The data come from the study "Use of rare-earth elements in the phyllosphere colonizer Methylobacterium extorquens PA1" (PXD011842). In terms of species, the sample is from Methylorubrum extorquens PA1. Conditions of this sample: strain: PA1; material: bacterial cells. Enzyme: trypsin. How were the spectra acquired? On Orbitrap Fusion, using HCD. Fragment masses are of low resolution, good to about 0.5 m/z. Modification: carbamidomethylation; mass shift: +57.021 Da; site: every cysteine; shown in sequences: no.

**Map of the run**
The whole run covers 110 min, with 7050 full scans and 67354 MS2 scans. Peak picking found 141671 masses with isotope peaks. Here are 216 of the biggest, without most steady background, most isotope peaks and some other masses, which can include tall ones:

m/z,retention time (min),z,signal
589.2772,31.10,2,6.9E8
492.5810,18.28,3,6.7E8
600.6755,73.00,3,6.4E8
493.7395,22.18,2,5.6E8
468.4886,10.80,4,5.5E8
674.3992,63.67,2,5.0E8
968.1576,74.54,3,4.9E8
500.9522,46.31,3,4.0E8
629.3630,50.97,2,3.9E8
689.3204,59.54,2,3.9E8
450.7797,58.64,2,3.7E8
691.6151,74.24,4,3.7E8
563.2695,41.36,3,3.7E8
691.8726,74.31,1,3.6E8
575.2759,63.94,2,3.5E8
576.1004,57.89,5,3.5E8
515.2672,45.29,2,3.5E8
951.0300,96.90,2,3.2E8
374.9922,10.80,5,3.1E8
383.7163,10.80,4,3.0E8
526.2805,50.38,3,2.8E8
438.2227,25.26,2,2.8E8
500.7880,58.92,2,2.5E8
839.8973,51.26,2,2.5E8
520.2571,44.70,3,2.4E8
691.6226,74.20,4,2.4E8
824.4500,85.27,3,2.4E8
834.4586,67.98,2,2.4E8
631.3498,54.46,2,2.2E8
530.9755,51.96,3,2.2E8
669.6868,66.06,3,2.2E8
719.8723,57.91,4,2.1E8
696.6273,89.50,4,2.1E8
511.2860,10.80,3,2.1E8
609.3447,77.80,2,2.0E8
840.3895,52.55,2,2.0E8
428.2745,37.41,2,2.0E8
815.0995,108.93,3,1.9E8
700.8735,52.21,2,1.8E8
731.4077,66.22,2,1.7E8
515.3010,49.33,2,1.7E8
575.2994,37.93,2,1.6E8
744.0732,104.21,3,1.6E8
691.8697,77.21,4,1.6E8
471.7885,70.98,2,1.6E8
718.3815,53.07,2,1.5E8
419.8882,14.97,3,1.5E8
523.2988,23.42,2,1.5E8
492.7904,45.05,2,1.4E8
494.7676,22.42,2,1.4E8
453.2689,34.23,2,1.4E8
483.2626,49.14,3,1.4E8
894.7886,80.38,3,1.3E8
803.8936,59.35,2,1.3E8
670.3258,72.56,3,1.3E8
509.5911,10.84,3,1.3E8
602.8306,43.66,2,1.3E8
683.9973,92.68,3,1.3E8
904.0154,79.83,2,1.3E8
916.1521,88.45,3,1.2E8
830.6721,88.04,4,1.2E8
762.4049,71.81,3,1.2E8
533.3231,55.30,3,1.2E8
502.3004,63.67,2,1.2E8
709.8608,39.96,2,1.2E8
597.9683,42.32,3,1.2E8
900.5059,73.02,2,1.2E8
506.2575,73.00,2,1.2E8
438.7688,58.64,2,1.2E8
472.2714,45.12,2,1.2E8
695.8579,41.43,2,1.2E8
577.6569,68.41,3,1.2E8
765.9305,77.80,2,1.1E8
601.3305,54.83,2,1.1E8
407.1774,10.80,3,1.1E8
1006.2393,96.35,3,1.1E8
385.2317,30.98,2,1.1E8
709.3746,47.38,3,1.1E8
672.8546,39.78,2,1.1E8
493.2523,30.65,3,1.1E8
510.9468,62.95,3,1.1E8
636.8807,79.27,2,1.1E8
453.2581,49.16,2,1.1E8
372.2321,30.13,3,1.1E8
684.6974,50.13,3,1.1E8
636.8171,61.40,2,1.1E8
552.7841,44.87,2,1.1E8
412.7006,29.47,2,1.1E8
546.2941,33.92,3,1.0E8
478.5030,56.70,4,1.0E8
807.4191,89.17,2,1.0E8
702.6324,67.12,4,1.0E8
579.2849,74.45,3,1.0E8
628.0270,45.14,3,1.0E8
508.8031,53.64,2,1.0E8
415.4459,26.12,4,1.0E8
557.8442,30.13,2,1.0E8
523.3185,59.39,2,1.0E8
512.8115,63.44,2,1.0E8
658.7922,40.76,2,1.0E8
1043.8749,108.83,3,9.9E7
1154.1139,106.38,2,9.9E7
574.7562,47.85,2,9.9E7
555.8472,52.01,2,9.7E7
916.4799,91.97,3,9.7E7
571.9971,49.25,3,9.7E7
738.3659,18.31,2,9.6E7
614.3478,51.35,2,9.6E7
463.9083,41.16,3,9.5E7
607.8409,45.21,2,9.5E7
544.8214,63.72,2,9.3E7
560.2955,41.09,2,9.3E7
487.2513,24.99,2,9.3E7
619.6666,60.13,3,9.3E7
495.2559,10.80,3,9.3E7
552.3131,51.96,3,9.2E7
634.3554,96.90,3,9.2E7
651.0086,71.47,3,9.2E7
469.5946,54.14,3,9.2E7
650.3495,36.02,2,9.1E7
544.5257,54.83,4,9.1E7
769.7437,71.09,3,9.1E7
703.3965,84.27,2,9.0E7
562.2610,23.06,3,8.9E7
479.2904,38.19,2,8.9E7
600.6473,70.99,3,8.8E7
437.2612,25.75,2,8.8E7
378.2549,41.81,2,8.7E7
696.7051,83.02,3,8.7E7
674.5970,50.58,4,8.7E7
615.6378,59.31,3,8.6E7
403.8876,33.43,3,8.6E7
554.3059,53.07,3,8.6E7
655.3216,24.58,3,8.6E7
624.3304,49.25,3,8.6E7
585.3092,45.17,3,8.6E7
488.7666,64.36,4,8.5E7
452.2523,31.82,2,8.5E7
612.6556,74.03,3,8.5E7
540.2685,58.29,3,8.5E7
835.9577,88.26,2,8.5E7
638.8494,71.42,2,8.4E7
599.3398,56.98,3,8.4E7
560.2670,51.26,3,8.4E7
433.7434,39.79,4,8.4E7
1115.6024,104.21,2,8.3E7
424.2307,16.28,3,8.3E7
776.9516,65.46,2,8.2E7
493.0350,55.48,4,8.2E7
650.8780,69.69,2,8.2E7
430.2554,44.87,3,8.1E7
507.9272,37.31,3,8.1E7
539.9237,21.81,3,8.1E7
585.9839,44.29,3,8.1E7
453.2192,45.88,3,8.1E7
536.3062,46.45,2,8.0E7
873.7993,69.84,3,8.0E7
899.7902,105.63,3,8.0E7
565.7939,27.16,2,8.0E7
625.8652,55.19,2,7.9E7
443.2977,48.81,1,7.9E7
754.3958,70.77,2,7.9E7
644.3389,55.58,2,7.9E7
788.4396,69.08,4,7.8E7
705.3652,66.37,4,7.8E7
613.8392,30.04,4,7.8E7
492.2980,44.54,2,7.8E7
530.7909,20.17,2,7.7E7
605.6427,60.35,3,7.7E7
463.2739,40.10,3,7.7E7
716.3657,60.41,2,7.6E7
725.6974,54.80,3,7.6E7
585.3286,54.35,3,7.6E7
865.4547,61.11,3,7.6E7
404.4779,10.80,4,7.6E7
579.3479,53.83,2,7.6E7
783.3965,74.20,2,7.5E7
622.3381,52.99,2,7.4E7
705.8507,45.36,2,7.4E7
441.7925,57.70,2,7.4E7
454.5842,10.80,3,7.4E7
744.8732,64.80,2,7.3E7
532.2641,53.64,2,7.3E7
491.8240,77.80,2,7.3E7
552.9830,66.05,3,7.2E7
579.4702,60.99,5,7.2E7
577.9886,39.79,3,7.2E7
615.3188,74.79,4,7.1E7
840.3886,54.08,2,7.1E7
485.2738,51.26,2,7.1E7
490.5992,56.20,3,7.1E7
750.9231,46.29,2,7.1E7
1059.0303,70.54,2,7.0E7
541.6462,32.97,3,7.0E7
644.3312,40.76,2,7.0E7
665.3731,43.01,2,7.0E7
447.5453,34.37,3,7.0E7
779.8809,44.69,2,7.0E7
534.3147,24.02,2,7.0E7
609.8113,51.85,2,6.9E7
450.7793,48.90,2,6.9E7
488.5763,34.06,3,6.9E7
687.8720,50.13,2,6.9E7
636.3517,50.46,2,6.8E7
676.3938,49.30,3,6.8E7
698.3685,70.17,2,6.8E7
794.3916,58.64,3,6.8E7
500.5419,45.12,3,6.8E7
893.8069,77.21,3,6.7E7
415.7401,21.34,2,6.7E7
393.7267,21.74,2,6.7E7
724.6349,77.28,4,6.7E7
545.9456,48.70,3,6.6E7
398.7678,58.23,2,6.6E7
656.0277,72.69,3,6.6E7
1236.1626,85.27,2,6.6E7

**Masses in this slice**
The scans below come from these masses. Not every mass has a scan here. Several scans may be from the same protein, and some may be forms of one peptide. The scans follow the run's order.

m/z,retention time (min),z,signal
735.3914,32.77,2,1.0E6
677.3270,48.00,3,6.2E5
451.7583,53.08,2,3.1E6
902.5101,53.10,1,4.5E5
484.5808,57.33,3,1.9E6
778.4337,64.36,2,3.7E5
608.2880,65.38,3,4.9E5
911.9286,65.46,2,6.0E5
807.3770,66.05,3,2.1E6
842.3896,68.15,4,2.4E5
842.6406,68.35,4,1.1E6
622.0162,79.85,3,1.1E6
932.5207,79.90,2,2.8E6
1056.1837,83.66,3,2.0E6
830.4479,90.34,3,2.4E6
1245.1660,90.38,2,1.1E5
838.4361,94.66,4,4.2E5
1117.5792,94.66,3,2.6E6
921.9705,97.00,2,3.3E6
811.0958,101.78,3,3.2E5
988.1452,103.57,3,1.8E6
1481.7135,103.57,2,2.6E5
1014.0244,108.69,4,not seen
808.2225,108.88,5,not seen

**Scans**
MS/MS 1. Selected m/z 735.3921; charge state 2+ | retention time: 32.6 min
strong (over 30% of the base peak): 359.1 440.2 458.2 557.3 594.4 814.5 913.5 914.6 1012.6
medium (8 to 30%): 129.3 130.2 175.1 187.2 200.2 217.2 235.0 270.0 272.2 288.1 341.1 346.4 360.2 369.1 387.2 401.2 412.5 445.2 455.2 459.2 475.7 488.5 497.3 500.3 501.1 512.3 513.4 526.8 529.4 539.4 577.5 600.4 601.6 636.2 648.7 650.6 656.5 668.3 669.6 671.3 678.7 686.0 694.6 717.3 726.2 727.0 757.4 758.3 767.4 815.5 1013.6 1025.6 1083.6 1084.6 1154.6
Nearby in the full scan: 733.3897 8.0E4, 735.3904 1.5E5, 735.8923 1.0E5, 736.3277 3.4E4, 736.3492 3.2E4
Match: VSEAAVVGYPHNVK - very high, 99%
From: Acetyl-coenzyme A synthetase (acsA, A9W5V0, Methylorubrum extorquens)
Ion assignments: 497.3 y4, 594.4 y5, 757.4 y6, 814.5 y7, 913.5 y8, 1012.6 y9, 1083.6 y10, 1154.6 y11, 686.0 y13++, 187.2 b2, 387.2 b4, 458.2 b5, 557.3 b6, 656.5 b7, 440.2 b5-H2O, 288.1 a3, 529.4 a6, 459.2 b5 isotope, 758.3 y6 isotope, 815.5 y7 isotope, 914.6 y8 isotope, 1013.6 y9 isotope, 1084.6 y10 isotope

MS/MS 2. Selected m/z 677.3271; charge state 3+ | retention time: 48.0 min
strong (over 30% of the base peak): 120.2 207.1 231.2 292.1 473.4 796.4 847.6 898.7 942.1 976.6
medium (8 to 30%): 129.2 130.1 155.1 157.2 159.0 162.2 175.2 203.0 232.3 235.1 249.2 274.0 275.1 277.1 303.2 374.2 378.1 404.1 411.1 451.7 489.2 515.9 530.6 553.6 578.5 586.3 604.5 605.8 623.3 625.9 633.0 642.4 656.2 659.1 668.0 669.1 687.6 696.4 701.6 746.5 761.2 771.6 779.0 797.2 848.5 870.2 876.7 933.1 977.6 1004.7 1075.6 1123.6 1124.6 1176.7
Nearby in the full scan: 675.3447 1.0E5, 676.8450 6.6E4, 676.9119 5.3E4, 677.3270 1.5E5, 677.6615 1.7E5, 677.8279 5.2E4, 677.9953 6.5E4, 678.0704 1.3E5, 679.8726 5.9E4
Match: FSGFAEQSTAQDACAALKK - very high, 99%
From: D-alanyl-D-alanine carboxypeptidase (KEC54_27360, A0AAX3WEG7, Methylorubrum extorquens)
Ion assignments: 876.7 y8, 1004.7 y9, 1075.6 y10, 1176.7 y11, 696.4 y13++, 761.2 y14++, 796.4 y15++, 870.2 y16++, 898.7 y17++, 942.1 y18++, 235.1 b2, 292.1 b3, 207.1 a2, 120.2 imm. F

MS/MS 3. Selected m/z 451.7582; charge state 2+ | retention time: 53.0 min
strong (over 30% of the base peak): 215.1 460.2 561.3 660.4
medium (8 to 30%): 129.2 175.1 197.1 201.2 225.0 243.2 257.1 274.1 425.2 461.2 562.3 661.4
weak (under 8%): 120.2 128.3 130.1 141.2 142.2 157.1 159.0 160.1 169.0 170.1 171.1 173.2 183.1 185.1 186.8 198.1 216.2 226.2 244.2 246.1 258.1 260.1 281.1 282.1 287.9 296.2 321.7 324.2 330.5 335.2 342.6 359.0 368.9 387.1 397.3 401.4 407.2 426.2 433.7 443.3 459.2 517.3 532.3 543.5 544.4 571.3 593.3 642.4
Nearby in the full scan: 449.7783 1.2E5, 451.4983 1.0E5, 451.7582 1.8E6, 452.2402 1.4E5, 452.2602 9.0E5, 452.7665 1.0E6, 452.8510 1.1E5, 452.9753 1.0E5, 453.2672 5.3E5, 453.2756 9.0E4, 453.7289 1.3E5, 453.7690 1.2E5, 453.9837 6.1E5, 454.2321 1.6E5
Match: ELVTWVR - very high, 99%
From: Acetyl-coenzyme A synthetase (acsA, A9W5V0, Methylorubrum extorquens)
Ion assignments: 175.1 y1, 274.1 y2, 460.2 y3, 561.3 y4, 660.4 y5, 243.2 b2, 157.1 y1-H2O, 257.1 y2-NH3, 642.4 y5-H2O, 225.0 b2-H2O, 324.2 b3-H2O, 425.2 b4-H2O, 215.1 a2, 159.0 imm. W, 426.2 b4-H2O isotope, 461.2 y3 isotope, 562.3 y4 isotope, 661.4 y5 isotope

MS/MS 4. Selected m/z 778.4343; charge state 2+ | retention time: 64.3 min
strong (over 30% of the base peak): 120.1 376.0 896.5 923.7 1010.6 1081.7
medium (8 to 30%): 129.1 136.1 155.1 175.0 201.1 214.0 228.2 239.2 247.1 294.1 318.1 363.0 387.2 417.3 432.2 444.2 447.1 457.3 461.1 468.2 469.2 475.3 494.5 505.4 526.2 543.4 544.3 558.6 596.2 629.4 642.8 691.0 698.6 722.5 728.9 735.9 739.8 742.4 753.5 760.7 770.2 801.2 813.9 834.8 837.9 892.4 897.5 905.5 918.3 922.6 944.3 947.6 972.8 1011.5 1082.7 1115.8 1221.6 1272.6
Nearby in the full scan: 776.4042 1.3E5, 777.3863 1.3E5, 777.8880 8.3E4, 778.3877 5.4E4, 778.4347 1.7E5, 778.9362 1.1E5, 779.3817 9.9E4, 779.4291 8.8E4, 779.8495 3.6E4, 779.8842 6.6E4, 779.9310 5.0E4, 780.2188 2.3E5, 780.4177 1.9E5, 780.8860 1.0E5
Match: EVFVANPAVANAVVR - very high, 99%
From: Putative pilus assembly protein putative (KEC54_14070, A0A2N9ARQ1, Methylorubrum extorquens)
Ion assignments: 175.0 y1, 444.2 y4, 558.6 y5, 629.4 y6, 896.5 y9, 1010.6 y10, 1081.7 y11, 376.0 b3, 475.3 b4, 457.3 b4-H2O, 201.1 a2, 120.1 imm. F, 897.5 y9 isotope, 1011.5 y10 isotope, 1082.7 y11 isotope

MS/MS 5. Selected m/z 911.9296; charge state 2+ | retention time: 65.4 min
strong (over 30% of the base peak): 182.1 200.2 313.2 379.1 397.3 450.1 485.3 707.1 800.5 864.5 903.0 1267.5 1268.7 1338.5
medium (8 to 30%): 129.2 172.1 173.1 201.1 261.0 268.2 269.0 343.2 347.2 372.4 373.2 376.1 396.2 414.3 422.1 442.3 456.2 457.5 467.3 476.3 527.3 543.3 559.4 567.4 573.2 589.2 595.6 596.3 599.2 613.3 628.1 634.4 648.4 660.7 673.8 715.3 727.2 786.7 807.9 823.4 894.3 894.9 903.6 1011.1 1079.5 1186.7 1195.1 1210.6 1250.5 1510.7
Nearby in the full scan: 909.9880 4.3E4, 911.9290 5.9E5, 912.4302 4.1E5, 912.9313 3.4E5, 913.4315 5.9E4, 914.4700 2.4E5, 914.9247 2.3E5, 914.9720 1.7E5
Match: QAITAAGMGCMAALEAEK - very high, 99%
From: Thioredoxin reductase (trxB, A0A1S1P1D4, Methylorubrum extorquens)
Ion assignments: 347.2 y3, 476.3 y4, 1079.5 y10, 1210.6 y11, 1267.5 y12, 634.4 y12++, 1338.5 y13, 1510.7 y15, 200.2 b2, 313.2 b3, 414.3 b4, 485.3 b5, 613.3 b7, 182.1 b2-H2O, 396.2 b4-H2O, 397.3 b4-NH3, 467.3 b5-H2O, 596.3 b7-NH3, 172.1 a2, 903.0 precursor-H2O++

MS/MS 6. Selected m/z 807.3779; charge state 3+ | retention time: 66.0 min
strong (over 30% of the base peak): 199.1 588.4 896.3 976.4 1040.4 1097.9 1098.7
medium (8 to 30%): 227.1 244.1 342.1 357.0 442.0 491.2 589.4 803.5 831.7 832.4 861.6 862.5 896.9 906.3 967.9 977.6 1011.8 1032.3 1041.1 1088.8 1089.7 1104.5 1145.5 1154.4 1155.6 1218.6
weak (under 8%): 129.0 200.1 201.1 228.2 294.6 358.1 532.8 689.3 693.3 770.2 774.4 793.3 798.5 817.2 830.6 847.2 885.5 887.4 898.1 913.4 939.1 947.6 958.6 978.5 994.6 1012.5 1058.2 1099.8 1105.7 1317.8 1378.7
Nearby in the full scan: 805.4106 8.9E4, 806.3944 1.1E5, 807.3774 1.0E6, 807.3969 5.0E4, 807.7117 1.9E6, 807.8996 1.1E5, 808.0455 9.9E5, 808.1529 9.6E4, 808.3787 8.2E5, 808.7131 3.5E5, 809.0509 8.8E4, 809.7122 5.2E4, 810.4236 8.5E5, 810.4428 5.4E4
Match: ILDGACEGNLCIKDSWPGQMR - very high, 99%
From: Acetyl-coenzyme A synthetase (acsA, A9W5V0, Methylorubrum extorquens)
Ion assignments: 491.2 y4, 588.4 y5, 294.6 y5++, 774.4 y6, 861.6 y7, 976.4 y8, 1104.5 y9, 689.3 y11++, 831.7 y14++, 896.3 y15++, 1011.8 y17++, 1040.4 y18++, 1097.9 y19++, 1154.4 y20++, 227.1 b2, 342.1 b3, 1058.2 b19++, 913.4 b9-NH3, 199.1 a2, 589.4 y5 isotope, 862.5 y7 isotope, 977.6 y8 isotope

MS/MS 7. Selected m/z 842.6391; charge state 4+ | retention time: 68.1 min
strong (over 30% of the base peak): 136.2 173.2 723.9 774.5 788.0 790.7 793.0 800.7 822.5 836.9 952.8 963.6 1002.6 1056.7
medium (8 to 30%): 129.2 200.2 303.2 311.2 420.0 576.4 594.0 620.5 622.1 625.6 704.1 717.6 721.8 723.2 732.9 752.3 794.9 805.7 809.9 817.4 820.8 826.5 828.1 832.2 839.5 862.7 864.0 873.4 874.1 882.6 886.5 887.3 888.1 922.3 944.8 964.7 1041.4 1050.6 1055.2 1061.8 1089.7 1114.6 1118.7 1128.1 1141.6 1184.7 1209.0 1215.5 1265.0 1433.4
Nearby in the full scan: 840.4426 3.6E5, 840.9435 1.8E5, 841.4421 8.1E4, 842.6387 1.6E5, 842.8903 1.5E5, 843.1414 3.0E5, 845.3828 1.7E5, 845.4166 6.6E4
Match: TVYGDHERFEQTYFSTYKDLYFTGDGAR isolated at M+1 - high, 85%
From: Acetyl-coenzyme A synthetase (acsA, A9W5V0, Methylorubrum extorquens)
Ion assignments: 303.2 y3, 576.4 y6, 886.5 y8, 1114.6 y10, 622.1 y11++, 952.8 y16++, 944.8 y23+++, 1184.7 b19++, 1041.4 b26+++, 173.2 a2, 136.2 imm. Y

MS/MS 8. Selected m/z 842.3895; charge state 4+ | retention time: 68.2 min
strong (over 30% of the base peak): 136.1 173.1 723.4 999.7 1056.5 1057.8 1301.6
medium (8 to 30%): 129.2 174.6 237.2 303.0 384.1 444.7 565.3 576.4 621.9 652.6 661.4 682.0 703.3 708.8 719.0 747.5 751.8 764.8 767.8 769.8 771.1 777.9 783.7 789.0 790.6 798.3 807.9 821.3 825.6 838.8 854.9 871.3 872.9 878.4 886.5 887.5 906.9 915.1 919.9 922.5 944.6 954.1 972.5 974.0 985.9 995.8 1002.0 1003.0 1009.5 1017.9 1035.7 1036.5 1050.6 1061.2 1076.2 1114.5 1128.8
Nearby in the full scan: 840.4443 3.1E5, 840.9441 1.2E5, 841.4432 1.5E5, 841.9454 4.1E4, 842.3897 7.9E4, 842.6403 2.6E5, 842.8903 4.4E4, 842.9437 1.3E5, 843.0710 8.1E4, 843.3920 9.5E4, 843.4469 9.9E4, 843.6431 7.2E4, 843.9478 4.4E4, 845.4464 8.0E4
Match: TVYGDHERFEQTYFSTYKDLYFTGDGAR - very high, 99%
From: Acetyl-coenzyme A synthetase (acsA, A9W5V0, Methylorubrum extorquens)
Ion assignments: 576.4 y6, 723.4 y7, 886.5 y8, 999.7 y9, 1114.5 y10, 621.9 y11++, 871.3 y15++, 1003.0 y17++, 1056.5 y26+++, 682.0 b11++, 878.4 b14-H2O++, 972.5 b16-H2O++, 173.1 a2, 136.1 imm. Y

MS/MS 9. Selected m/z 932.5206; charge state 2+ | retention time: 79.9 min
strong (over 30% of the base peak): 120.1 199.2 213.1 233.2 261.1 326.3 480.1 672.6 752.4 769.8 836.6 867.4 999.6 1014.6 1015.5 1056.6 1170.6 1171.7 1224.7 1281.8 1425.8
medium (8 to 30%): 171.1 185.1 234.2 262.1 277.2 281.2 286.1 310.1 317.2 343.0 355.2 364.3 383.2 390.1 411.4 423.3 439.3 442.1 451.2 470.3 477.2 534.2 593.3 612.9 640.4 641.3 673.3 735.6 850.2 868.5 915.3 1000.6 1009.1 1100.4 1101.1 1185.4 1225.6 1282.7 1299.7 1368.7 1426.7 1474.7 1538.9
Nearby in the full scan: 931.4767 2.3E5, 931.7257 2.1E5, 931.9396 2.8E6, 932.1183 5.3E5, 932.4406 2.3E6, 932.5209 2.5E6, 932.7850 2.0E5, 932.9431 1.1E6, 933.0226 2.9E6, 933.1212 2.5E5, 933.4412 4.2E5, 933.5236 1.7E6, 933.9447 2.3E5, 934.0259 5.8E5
Match: LVIIGSGPAGYTAAIYAAR - very high, 99%
From: Thioredoxin reductase (trxB, A0A1S1P1D4, Methylorubrum extorquens)
Ion assignments: 317.2 y3, 480.1 y4, 593.3 y5, 735.6 y7, 836.6 y8, 999.6 y9, 1056.6 y10, 1224.7 y12, 612.9 y12++, 1281.8 y13, 641.3 y13++, 1368.7 y14, 1425.8 y15, 1538.9 y16, 769.8 y16++, 213.1 b2, 326.3 b3, 439.3 b4, 640.4 b7, 185.1 a2, 411.4 a4, 1000.6 y9 isotope, 1225.6 y12 isotope, 1282.7 y13 isotope, 1426.7 y15 isotope

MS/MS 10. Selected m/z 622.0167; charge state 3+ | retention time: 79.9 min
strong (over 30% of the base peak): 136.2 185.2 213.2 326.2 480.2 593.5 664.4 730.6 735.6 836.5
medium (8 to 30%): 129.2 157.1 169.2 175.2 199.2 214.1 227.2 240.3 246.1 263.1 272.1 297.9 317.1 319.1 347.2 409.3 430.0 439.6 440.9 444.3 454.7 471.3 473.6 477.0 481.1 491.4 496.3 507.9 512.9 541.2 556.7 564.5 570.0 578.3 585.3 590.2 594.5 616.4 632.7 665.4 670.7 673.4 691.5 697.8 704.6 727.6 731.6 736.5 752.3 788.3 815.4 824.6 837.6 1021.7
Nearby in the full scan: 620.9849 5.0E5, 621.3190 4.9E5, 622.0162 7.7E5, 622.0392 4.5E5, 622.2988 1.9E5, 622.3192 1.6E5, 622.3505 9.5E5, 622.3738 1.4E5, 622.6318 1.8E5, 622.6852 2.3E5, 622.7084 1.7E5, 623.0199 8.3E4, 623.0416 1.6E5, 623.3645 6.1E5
Same neutral mass as scan 9, at another charge and at about the same time. The peaks in common include scan 9's b2, b3, y3, y4, y5, y7 and y8.
Match: LVIIGSGPAGYTAAIYAAR - very high, 99%
From: Thioredoxin reductase (trxB, A0A1S1P1D4, Methylorubrum extorquens)
Ion assignments: 175.2 y1, 246.1 y2, 317.1 y3, 480.2 y4, 593.5 y5, 664.4 y6, 735.6 y7, 836.5 y8, 564.5 y11++, 213.2 b2, 326.2 b3, 496.3 b5, 157.1 y1-H2O, 185.2 a2, 136.2 imm. Y, 481.1 y4 isotope, 594.5 y5 isotope, 665.4 y6 isotope, 736.5 y7 isotope, 837.6 y8 isotope

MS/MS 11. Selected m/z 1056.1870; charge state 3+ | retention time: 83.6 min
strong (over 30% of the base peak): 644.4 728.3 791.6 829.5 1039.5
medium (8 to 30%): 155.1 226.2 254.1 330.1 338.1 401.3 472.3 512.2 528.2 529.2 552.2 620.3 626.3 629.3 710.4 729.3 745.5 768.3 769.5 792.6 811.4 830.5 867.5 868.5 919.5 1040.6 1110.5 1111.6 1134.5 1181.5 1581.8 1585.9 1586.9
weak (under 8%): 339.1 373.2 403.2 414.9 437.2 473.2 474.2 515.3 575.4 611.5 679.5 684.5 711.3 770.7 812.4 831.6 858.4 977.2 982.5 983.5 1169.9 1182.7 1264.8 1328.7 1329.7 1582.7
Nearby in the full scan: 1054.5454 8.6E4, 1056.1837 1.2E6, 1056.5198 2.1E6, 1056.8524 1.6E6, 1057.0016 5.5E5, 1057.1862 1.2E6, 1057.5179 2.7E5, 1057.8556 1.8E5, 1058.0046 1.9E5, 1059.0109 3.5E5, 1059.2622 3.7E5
Match: HGGYITVTPGTTATDIPGVFAAGDVTDDVYR - very high, 99%
From: Thioredoxin reductase (trxB, A0A1S1P1D4, Methylorubrum extorquens)
Ion assignments: 338.1 y2, 437.2 y3, 552.2 y4, 768.3 y6, 867.5 y7, 982.5 y8, 1039.5 y9, 1110.5 y10, 1181.5 y11, 1328.7 y12, 1581.8 y15, 791.6 y15++, 1169.9 y23++, 528.2 b5, 629.3 b6, 728.3 b7, 829.5 b8, 679.5 b14++, 1585.9 b16, 710.4 b7-H2O, 811.4 b8-H2O, 711.3 b7-H2O isotope, 729.3 b7 isotope, 812.4 b8-H2O isotope, 1040.6 y9 isotope, 1111.6 y10 isotope, 1182.7 y11 isotope, 1582.7 y15 isotope, 1586.9 b16 isotope

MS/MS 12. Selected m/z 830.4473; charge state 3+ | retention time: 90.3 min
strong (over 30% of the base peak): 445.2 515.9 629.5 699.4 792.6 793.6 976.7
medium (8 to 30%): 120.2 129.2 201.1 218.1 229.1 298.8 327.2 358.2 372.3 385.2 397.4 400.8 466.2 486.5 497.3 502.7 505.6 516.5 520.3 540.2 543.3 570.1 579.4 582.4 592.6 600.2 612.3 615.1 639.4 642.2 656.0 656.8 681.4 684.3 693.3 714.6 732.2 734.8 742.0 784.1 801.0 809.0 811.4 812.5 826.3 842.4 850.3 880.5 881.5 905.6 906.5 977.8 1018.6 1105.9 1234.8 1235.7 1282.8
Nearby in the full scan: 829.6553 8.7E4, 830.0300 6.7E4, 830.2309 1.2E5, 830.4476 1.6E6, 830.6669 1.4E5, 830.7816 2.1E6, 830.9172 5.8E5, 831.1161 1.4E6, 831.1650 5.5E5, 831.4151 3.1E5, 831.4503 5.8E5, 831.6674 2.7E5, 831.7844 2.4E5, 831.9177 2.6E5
Match: GKDVTVVGGGNTAVEEALYLANLAK - very high, 99%
From: Thioredoxin reductase (trxB, A0A1S1P1D4, Methylorubrum extorquens)
Ion assignments: 218.1 y2, 445.2 y4, 516.5 y5, 629.5 y6, 792.6 y7, 905.6 y8, 976.7 y9, 1105.9 y10, 1234.8 y11, 699.4 b7, 543.3 b12++, 693.3 b15++, 129.2 y1-H2O, 582.4 b6-H2O, 681.4 b7-H2O, 570.1 b13-H2O++, 784.1 b17-H2O++, 372.3 a4, 201.1 y2-NH3 or b4++, 793.6 y7 isotope, 906.5 y8 isotope, 977.8 y9 isotope

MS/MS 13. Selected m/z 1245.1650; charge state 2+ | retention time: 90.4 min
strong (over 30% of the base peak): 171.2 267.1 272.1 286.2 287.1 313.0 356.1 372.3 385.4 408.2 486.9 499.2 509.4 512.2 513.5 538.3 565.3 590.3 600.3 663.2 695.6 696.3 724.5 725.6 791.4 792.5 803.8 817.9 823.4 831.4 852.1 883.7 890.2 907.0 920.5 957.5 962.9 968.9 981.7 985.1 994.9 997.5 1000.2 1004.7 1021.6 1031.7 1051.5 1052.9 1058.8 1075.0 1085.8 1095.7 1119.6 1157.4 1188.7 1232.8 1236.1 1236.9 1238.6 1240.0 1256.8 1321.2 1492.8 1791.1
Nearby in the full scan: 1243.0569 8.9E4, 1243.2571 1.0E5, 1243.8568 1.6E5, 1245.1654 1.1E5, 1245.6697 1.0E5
Match: TAIVGGGPAAVELIHALEASGDNGIR isolated at M+1 - low, 55%
Ion assignments: 1031.7 y10, 286.2 b3, 385.4 b4, 499.2 b6, 724.5 b9, 538.3 b7-H2O, 1236.1 precursor-H2O++

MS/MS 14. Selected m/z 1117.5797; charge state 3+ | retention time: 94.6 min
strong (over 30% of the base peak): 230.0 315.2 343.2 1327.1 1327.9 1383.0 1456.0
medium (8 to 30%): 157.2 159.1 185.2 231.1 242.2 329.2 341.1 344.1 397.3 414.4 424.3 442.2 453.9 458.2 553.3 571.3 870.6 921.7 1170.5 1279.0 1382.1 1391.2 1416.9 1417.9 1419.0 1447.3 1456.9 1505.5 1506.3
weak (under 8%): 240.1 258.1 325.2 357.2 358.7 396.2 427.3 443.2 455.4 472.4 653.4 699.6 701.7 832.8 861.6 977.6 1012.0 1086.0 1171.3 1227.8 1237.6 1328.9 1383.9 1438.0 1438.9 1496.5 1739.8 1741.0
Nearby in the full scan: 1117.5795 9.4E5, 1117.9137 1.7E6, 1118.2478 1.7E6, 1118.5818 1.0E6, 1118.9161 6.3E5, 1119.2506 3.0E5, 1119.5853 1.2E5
Match: TGAIVEQPTDGLFVAIGHQPATGIFEGQLPMR - high, 90%
From: Thioredoxin reductase (trxB, A0A1S1P1D4, Methylorubrum extorquens)
Ion assignments: 977.6 y8, 1416.9 y13, 1170.5 y22++, 1227.8 y23++, 1327.1 y25++, 159.1 b2, 230.0 b3, 343.2 b4, 442.2 b5, 571.3 b6, 157.2 y1-H2O, 325.2 b4-H2O, 424.3 b5-H2O, 553.3 b6-H2O, 315.2 a4, 443.2 b5 isotope, 1417.9 y13 isotope

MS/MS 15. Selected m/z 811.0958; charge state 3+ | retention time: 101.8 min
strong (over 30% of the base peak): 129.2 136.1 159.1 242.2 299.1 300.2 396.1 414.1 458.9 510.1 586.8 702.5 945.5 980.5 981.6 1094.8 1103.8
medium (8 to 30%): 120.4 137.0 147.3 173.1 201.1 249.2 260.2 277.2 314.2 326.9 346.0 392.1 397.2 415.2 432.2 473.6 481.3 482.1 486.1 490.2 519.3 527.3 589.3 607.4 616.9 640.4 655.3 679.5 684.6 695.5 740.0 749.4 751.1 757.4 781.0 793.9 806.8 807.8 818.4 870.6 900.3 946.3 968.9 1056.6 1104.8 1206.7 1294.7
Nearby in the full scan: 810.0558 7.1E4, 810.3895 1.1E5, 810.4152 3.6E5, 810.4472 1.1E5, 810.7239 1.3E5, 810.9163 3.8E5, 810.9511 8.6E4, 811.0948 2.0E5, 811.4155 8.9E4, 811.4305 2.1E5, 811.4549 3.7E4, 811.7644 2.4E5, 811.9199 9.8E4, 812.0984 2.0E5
Match: none found

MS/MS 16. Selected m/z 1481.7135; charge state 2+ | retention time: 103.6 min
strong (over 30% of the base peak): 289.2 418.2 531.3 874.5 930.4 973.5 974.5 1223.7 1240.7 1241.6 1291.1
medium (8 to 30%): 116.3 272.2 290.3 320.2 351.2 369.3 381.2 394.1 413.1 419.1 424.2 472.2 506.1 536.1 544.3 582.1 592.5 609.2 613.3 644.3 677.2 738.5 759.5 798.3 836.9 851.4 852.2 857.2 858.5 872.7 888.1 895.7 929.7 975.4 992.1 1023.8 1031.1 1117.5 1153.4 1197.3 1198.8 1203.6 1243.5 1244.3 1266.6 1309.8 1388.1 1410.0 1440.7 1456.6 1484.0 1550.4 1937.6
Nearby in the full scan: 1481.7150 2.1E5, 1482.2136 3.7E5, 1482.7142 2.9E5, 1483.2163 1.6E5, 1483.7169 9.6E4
Match: IAEDDFGSLGDTSTLAEPAVVDDLIENR - high, 90%
From: Acetyl-coenzyme A synthetase (acsA, A9W5V0, Methylorubrum extorquens)
Ion assignments: 289.2 y2, 418.2 y3, 531.3 y4, 644.3 y5, 759.5 y6, 874.5 y7, 973.5 y8, 1240.7 y11, 1440.7 y13, 544.3 b5, 272.2 y2-NH3, 1223.7 y11-NH3, 930.4 b9-H2O, 1203.6 b12-H2O, 419.1 y3 isotope, 1241.6 y11 isotope

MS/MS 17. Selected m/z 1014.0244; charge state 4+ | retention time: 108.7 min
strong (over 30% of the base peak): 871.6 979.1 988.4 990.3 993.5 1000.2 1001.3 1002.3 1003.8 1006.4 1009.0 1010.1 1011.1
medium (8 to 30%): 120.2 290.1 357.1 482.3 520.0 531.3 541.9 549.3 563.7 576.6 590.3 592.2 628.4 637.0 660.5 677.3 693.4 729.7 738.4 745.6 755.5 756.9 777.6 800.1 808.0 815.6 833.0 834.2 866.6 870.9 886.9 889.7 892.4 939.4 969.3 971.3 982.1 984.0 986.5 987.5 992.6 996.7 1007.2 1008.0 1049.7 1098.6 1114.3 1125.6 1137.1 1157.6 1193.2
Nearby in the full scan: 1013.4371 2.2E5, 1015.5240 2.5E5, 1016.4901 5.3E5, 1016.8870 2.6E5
Match: M(+15.99)SQAVAHGDLVFLAGQVAADVVGTGVTAQTQQILEQIDR - high, 90%
From: RidA family protein (KEC54_22610, A0A2N9AL20, Methylorubrum extorquens)
Ion assignments: 290.1 y2, 531.3 y4, 660.5 y5, 979.1 y18++, 637.0 b12++, 693.4 b13++, 870.9 b17++, 1098.6 b22++, 1125.6 b11 or y9-NH3

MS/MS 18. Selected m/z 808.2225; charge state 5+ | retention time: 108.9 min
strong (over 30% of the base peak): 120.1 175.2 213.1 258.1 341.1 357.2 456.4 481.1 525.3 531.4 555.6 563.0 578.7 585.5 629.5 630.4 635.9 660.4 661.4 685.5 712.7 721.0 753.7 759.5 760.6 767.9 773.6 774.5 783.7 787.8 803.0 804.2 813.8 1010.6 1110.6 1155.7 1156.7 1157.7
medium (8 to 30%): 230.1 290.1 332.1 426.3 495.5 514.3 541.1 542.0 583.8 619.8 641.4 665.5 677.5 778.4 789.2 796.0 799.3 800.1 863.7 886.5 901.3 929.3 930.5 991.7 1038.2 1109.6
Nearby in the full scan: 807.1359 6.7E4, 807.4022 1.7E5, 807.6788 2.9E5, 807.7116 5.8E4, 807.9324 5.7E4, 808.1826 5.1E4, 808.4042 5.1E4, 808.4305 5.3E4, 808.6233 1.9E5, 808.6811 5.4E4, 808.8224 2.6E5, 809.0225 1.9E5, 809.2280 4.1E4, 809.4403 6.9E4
Compared with scan 17, the neutral mass is about 15.99 Da lighter. Shared peaks include scan 17's y2, y4 and y5. Shifted by that mass, divided by the ion's charge: that scan's b13++ to 685.5.
Match: MSQAVAHGDLVFLAGQVAADVVGTGVTAQTQQILEQIDR - high, 90%
From: RidA family protein (KEC54_22610, A0A2N9AL20, Methylorubrum extorquens)
Ion assignments: 175.2 y1, 290.1 y2, 531.4 y4, 660.4 y5, 773.6 y6, 886.5 y7, 901.3 y16++, 1010.6 b10, 1109.6 b11, 555.6 b11++, 685.5 b13++, 721.0 b14++, 813.8 b16++, 991.7 b20++, 514.3 y4-NH3, 120.1 imm. F, 661.4 y5 isotope

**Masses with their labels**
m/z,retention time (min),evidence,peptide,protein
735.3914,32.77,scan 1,VSEAAVVGYPHNVK,acsA
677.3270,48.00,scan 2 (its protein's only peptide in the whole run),FSGFAEQSTAQDACAALKK,D-alanyl-D-alanine carboxypeptidase (A0AAX3WEG7) (rests on one peptide)
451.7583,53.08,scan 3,ELVTWVR,acsA
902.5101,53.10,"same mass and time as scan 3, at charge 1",ELVTWVR,acsA
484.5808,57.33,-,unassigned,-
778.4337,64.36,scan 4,EVFVANPAVANAVVR,Putative pilus assembly protein putative (A0A2N9ARQ1)
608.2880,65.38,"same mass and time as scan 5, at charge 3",QAITAAGMGCMAALEAEK,trxB
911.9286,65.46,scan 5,QAITAAGMGCMAALEAEK,trxB
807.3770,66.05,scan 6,ILDGACEGNLCIKDSWPGQMR,acsA
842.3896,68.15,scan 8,TVYGDHERFEQTYFSTYKDLYFTGDGAR,acsA
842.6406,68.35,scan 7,TVYGDHERFEQTYFSTYKDLYFTGDGAR isolated at M+1,acsA
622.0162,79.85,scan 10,LVIIGSGPAGYTAAIYAAR,trxB
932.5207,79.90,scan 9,LVIIGSGPAGYTAAIYAAR,trxB
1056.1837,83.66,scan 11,HGGYITVTPGTTATDIPGVFAAGDVTDDVYR,trxB
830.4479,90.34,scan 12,GKDVTVVGGGNTAVEEALYLANLAK,trxB
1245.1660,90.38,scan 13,TAIVGGGPAAVELIHALEASGDNGIR isolated at M+1 (uncertain),-
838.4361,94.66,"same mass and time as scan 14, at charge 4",TGAIVEQPTDGLFVAIGHQPATGIFEGQLPMR,trxB
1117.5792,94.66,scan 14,TGAIVEQPTDGLFVAIGHQPATGIFEGQLPMR,trxB
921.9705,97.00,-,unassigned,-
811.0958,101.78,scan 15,unassigned,-
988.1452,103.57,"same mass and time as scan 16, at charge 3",IAEDDFGSLGDTSTLAEPAVVDDLIENR,acsA
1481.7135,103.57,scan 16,IAEDDFGSLGDTSTLAEPAVVDDLIENR,acsA
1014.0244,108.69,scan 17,M(+15.99)SQAVAHGDLVFLAGQVAADVVGTGVTAQTQQILEQIDR,RidA family protein (A0A2N9AL20)
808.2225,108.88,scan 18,MSQAVAHGDLVFLAGQVAADVVGTGVTAQTQQILEQIDR,RidA family protein (A0A2N9AL20)

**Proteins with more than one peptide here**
- Scans 1, 3, 6, 7, 8 and 16: 5 peptides of Acetyl-coenzyme A synthetase (acsA, A9W5V0, Methylorubrum extorquens). These scans cover residues 454-502, 541-554, 577-583 and 617-644 of its 649 residues.
- Scans 5, 9, 10, 11, 12 and 14: 5 peptides of Thioredoxin reductase (trxB, A0A1S1P1D4, Methylorubrum extorquens). These scans cover residues 8-26, 146-170 and 227-307 of its 324 residues.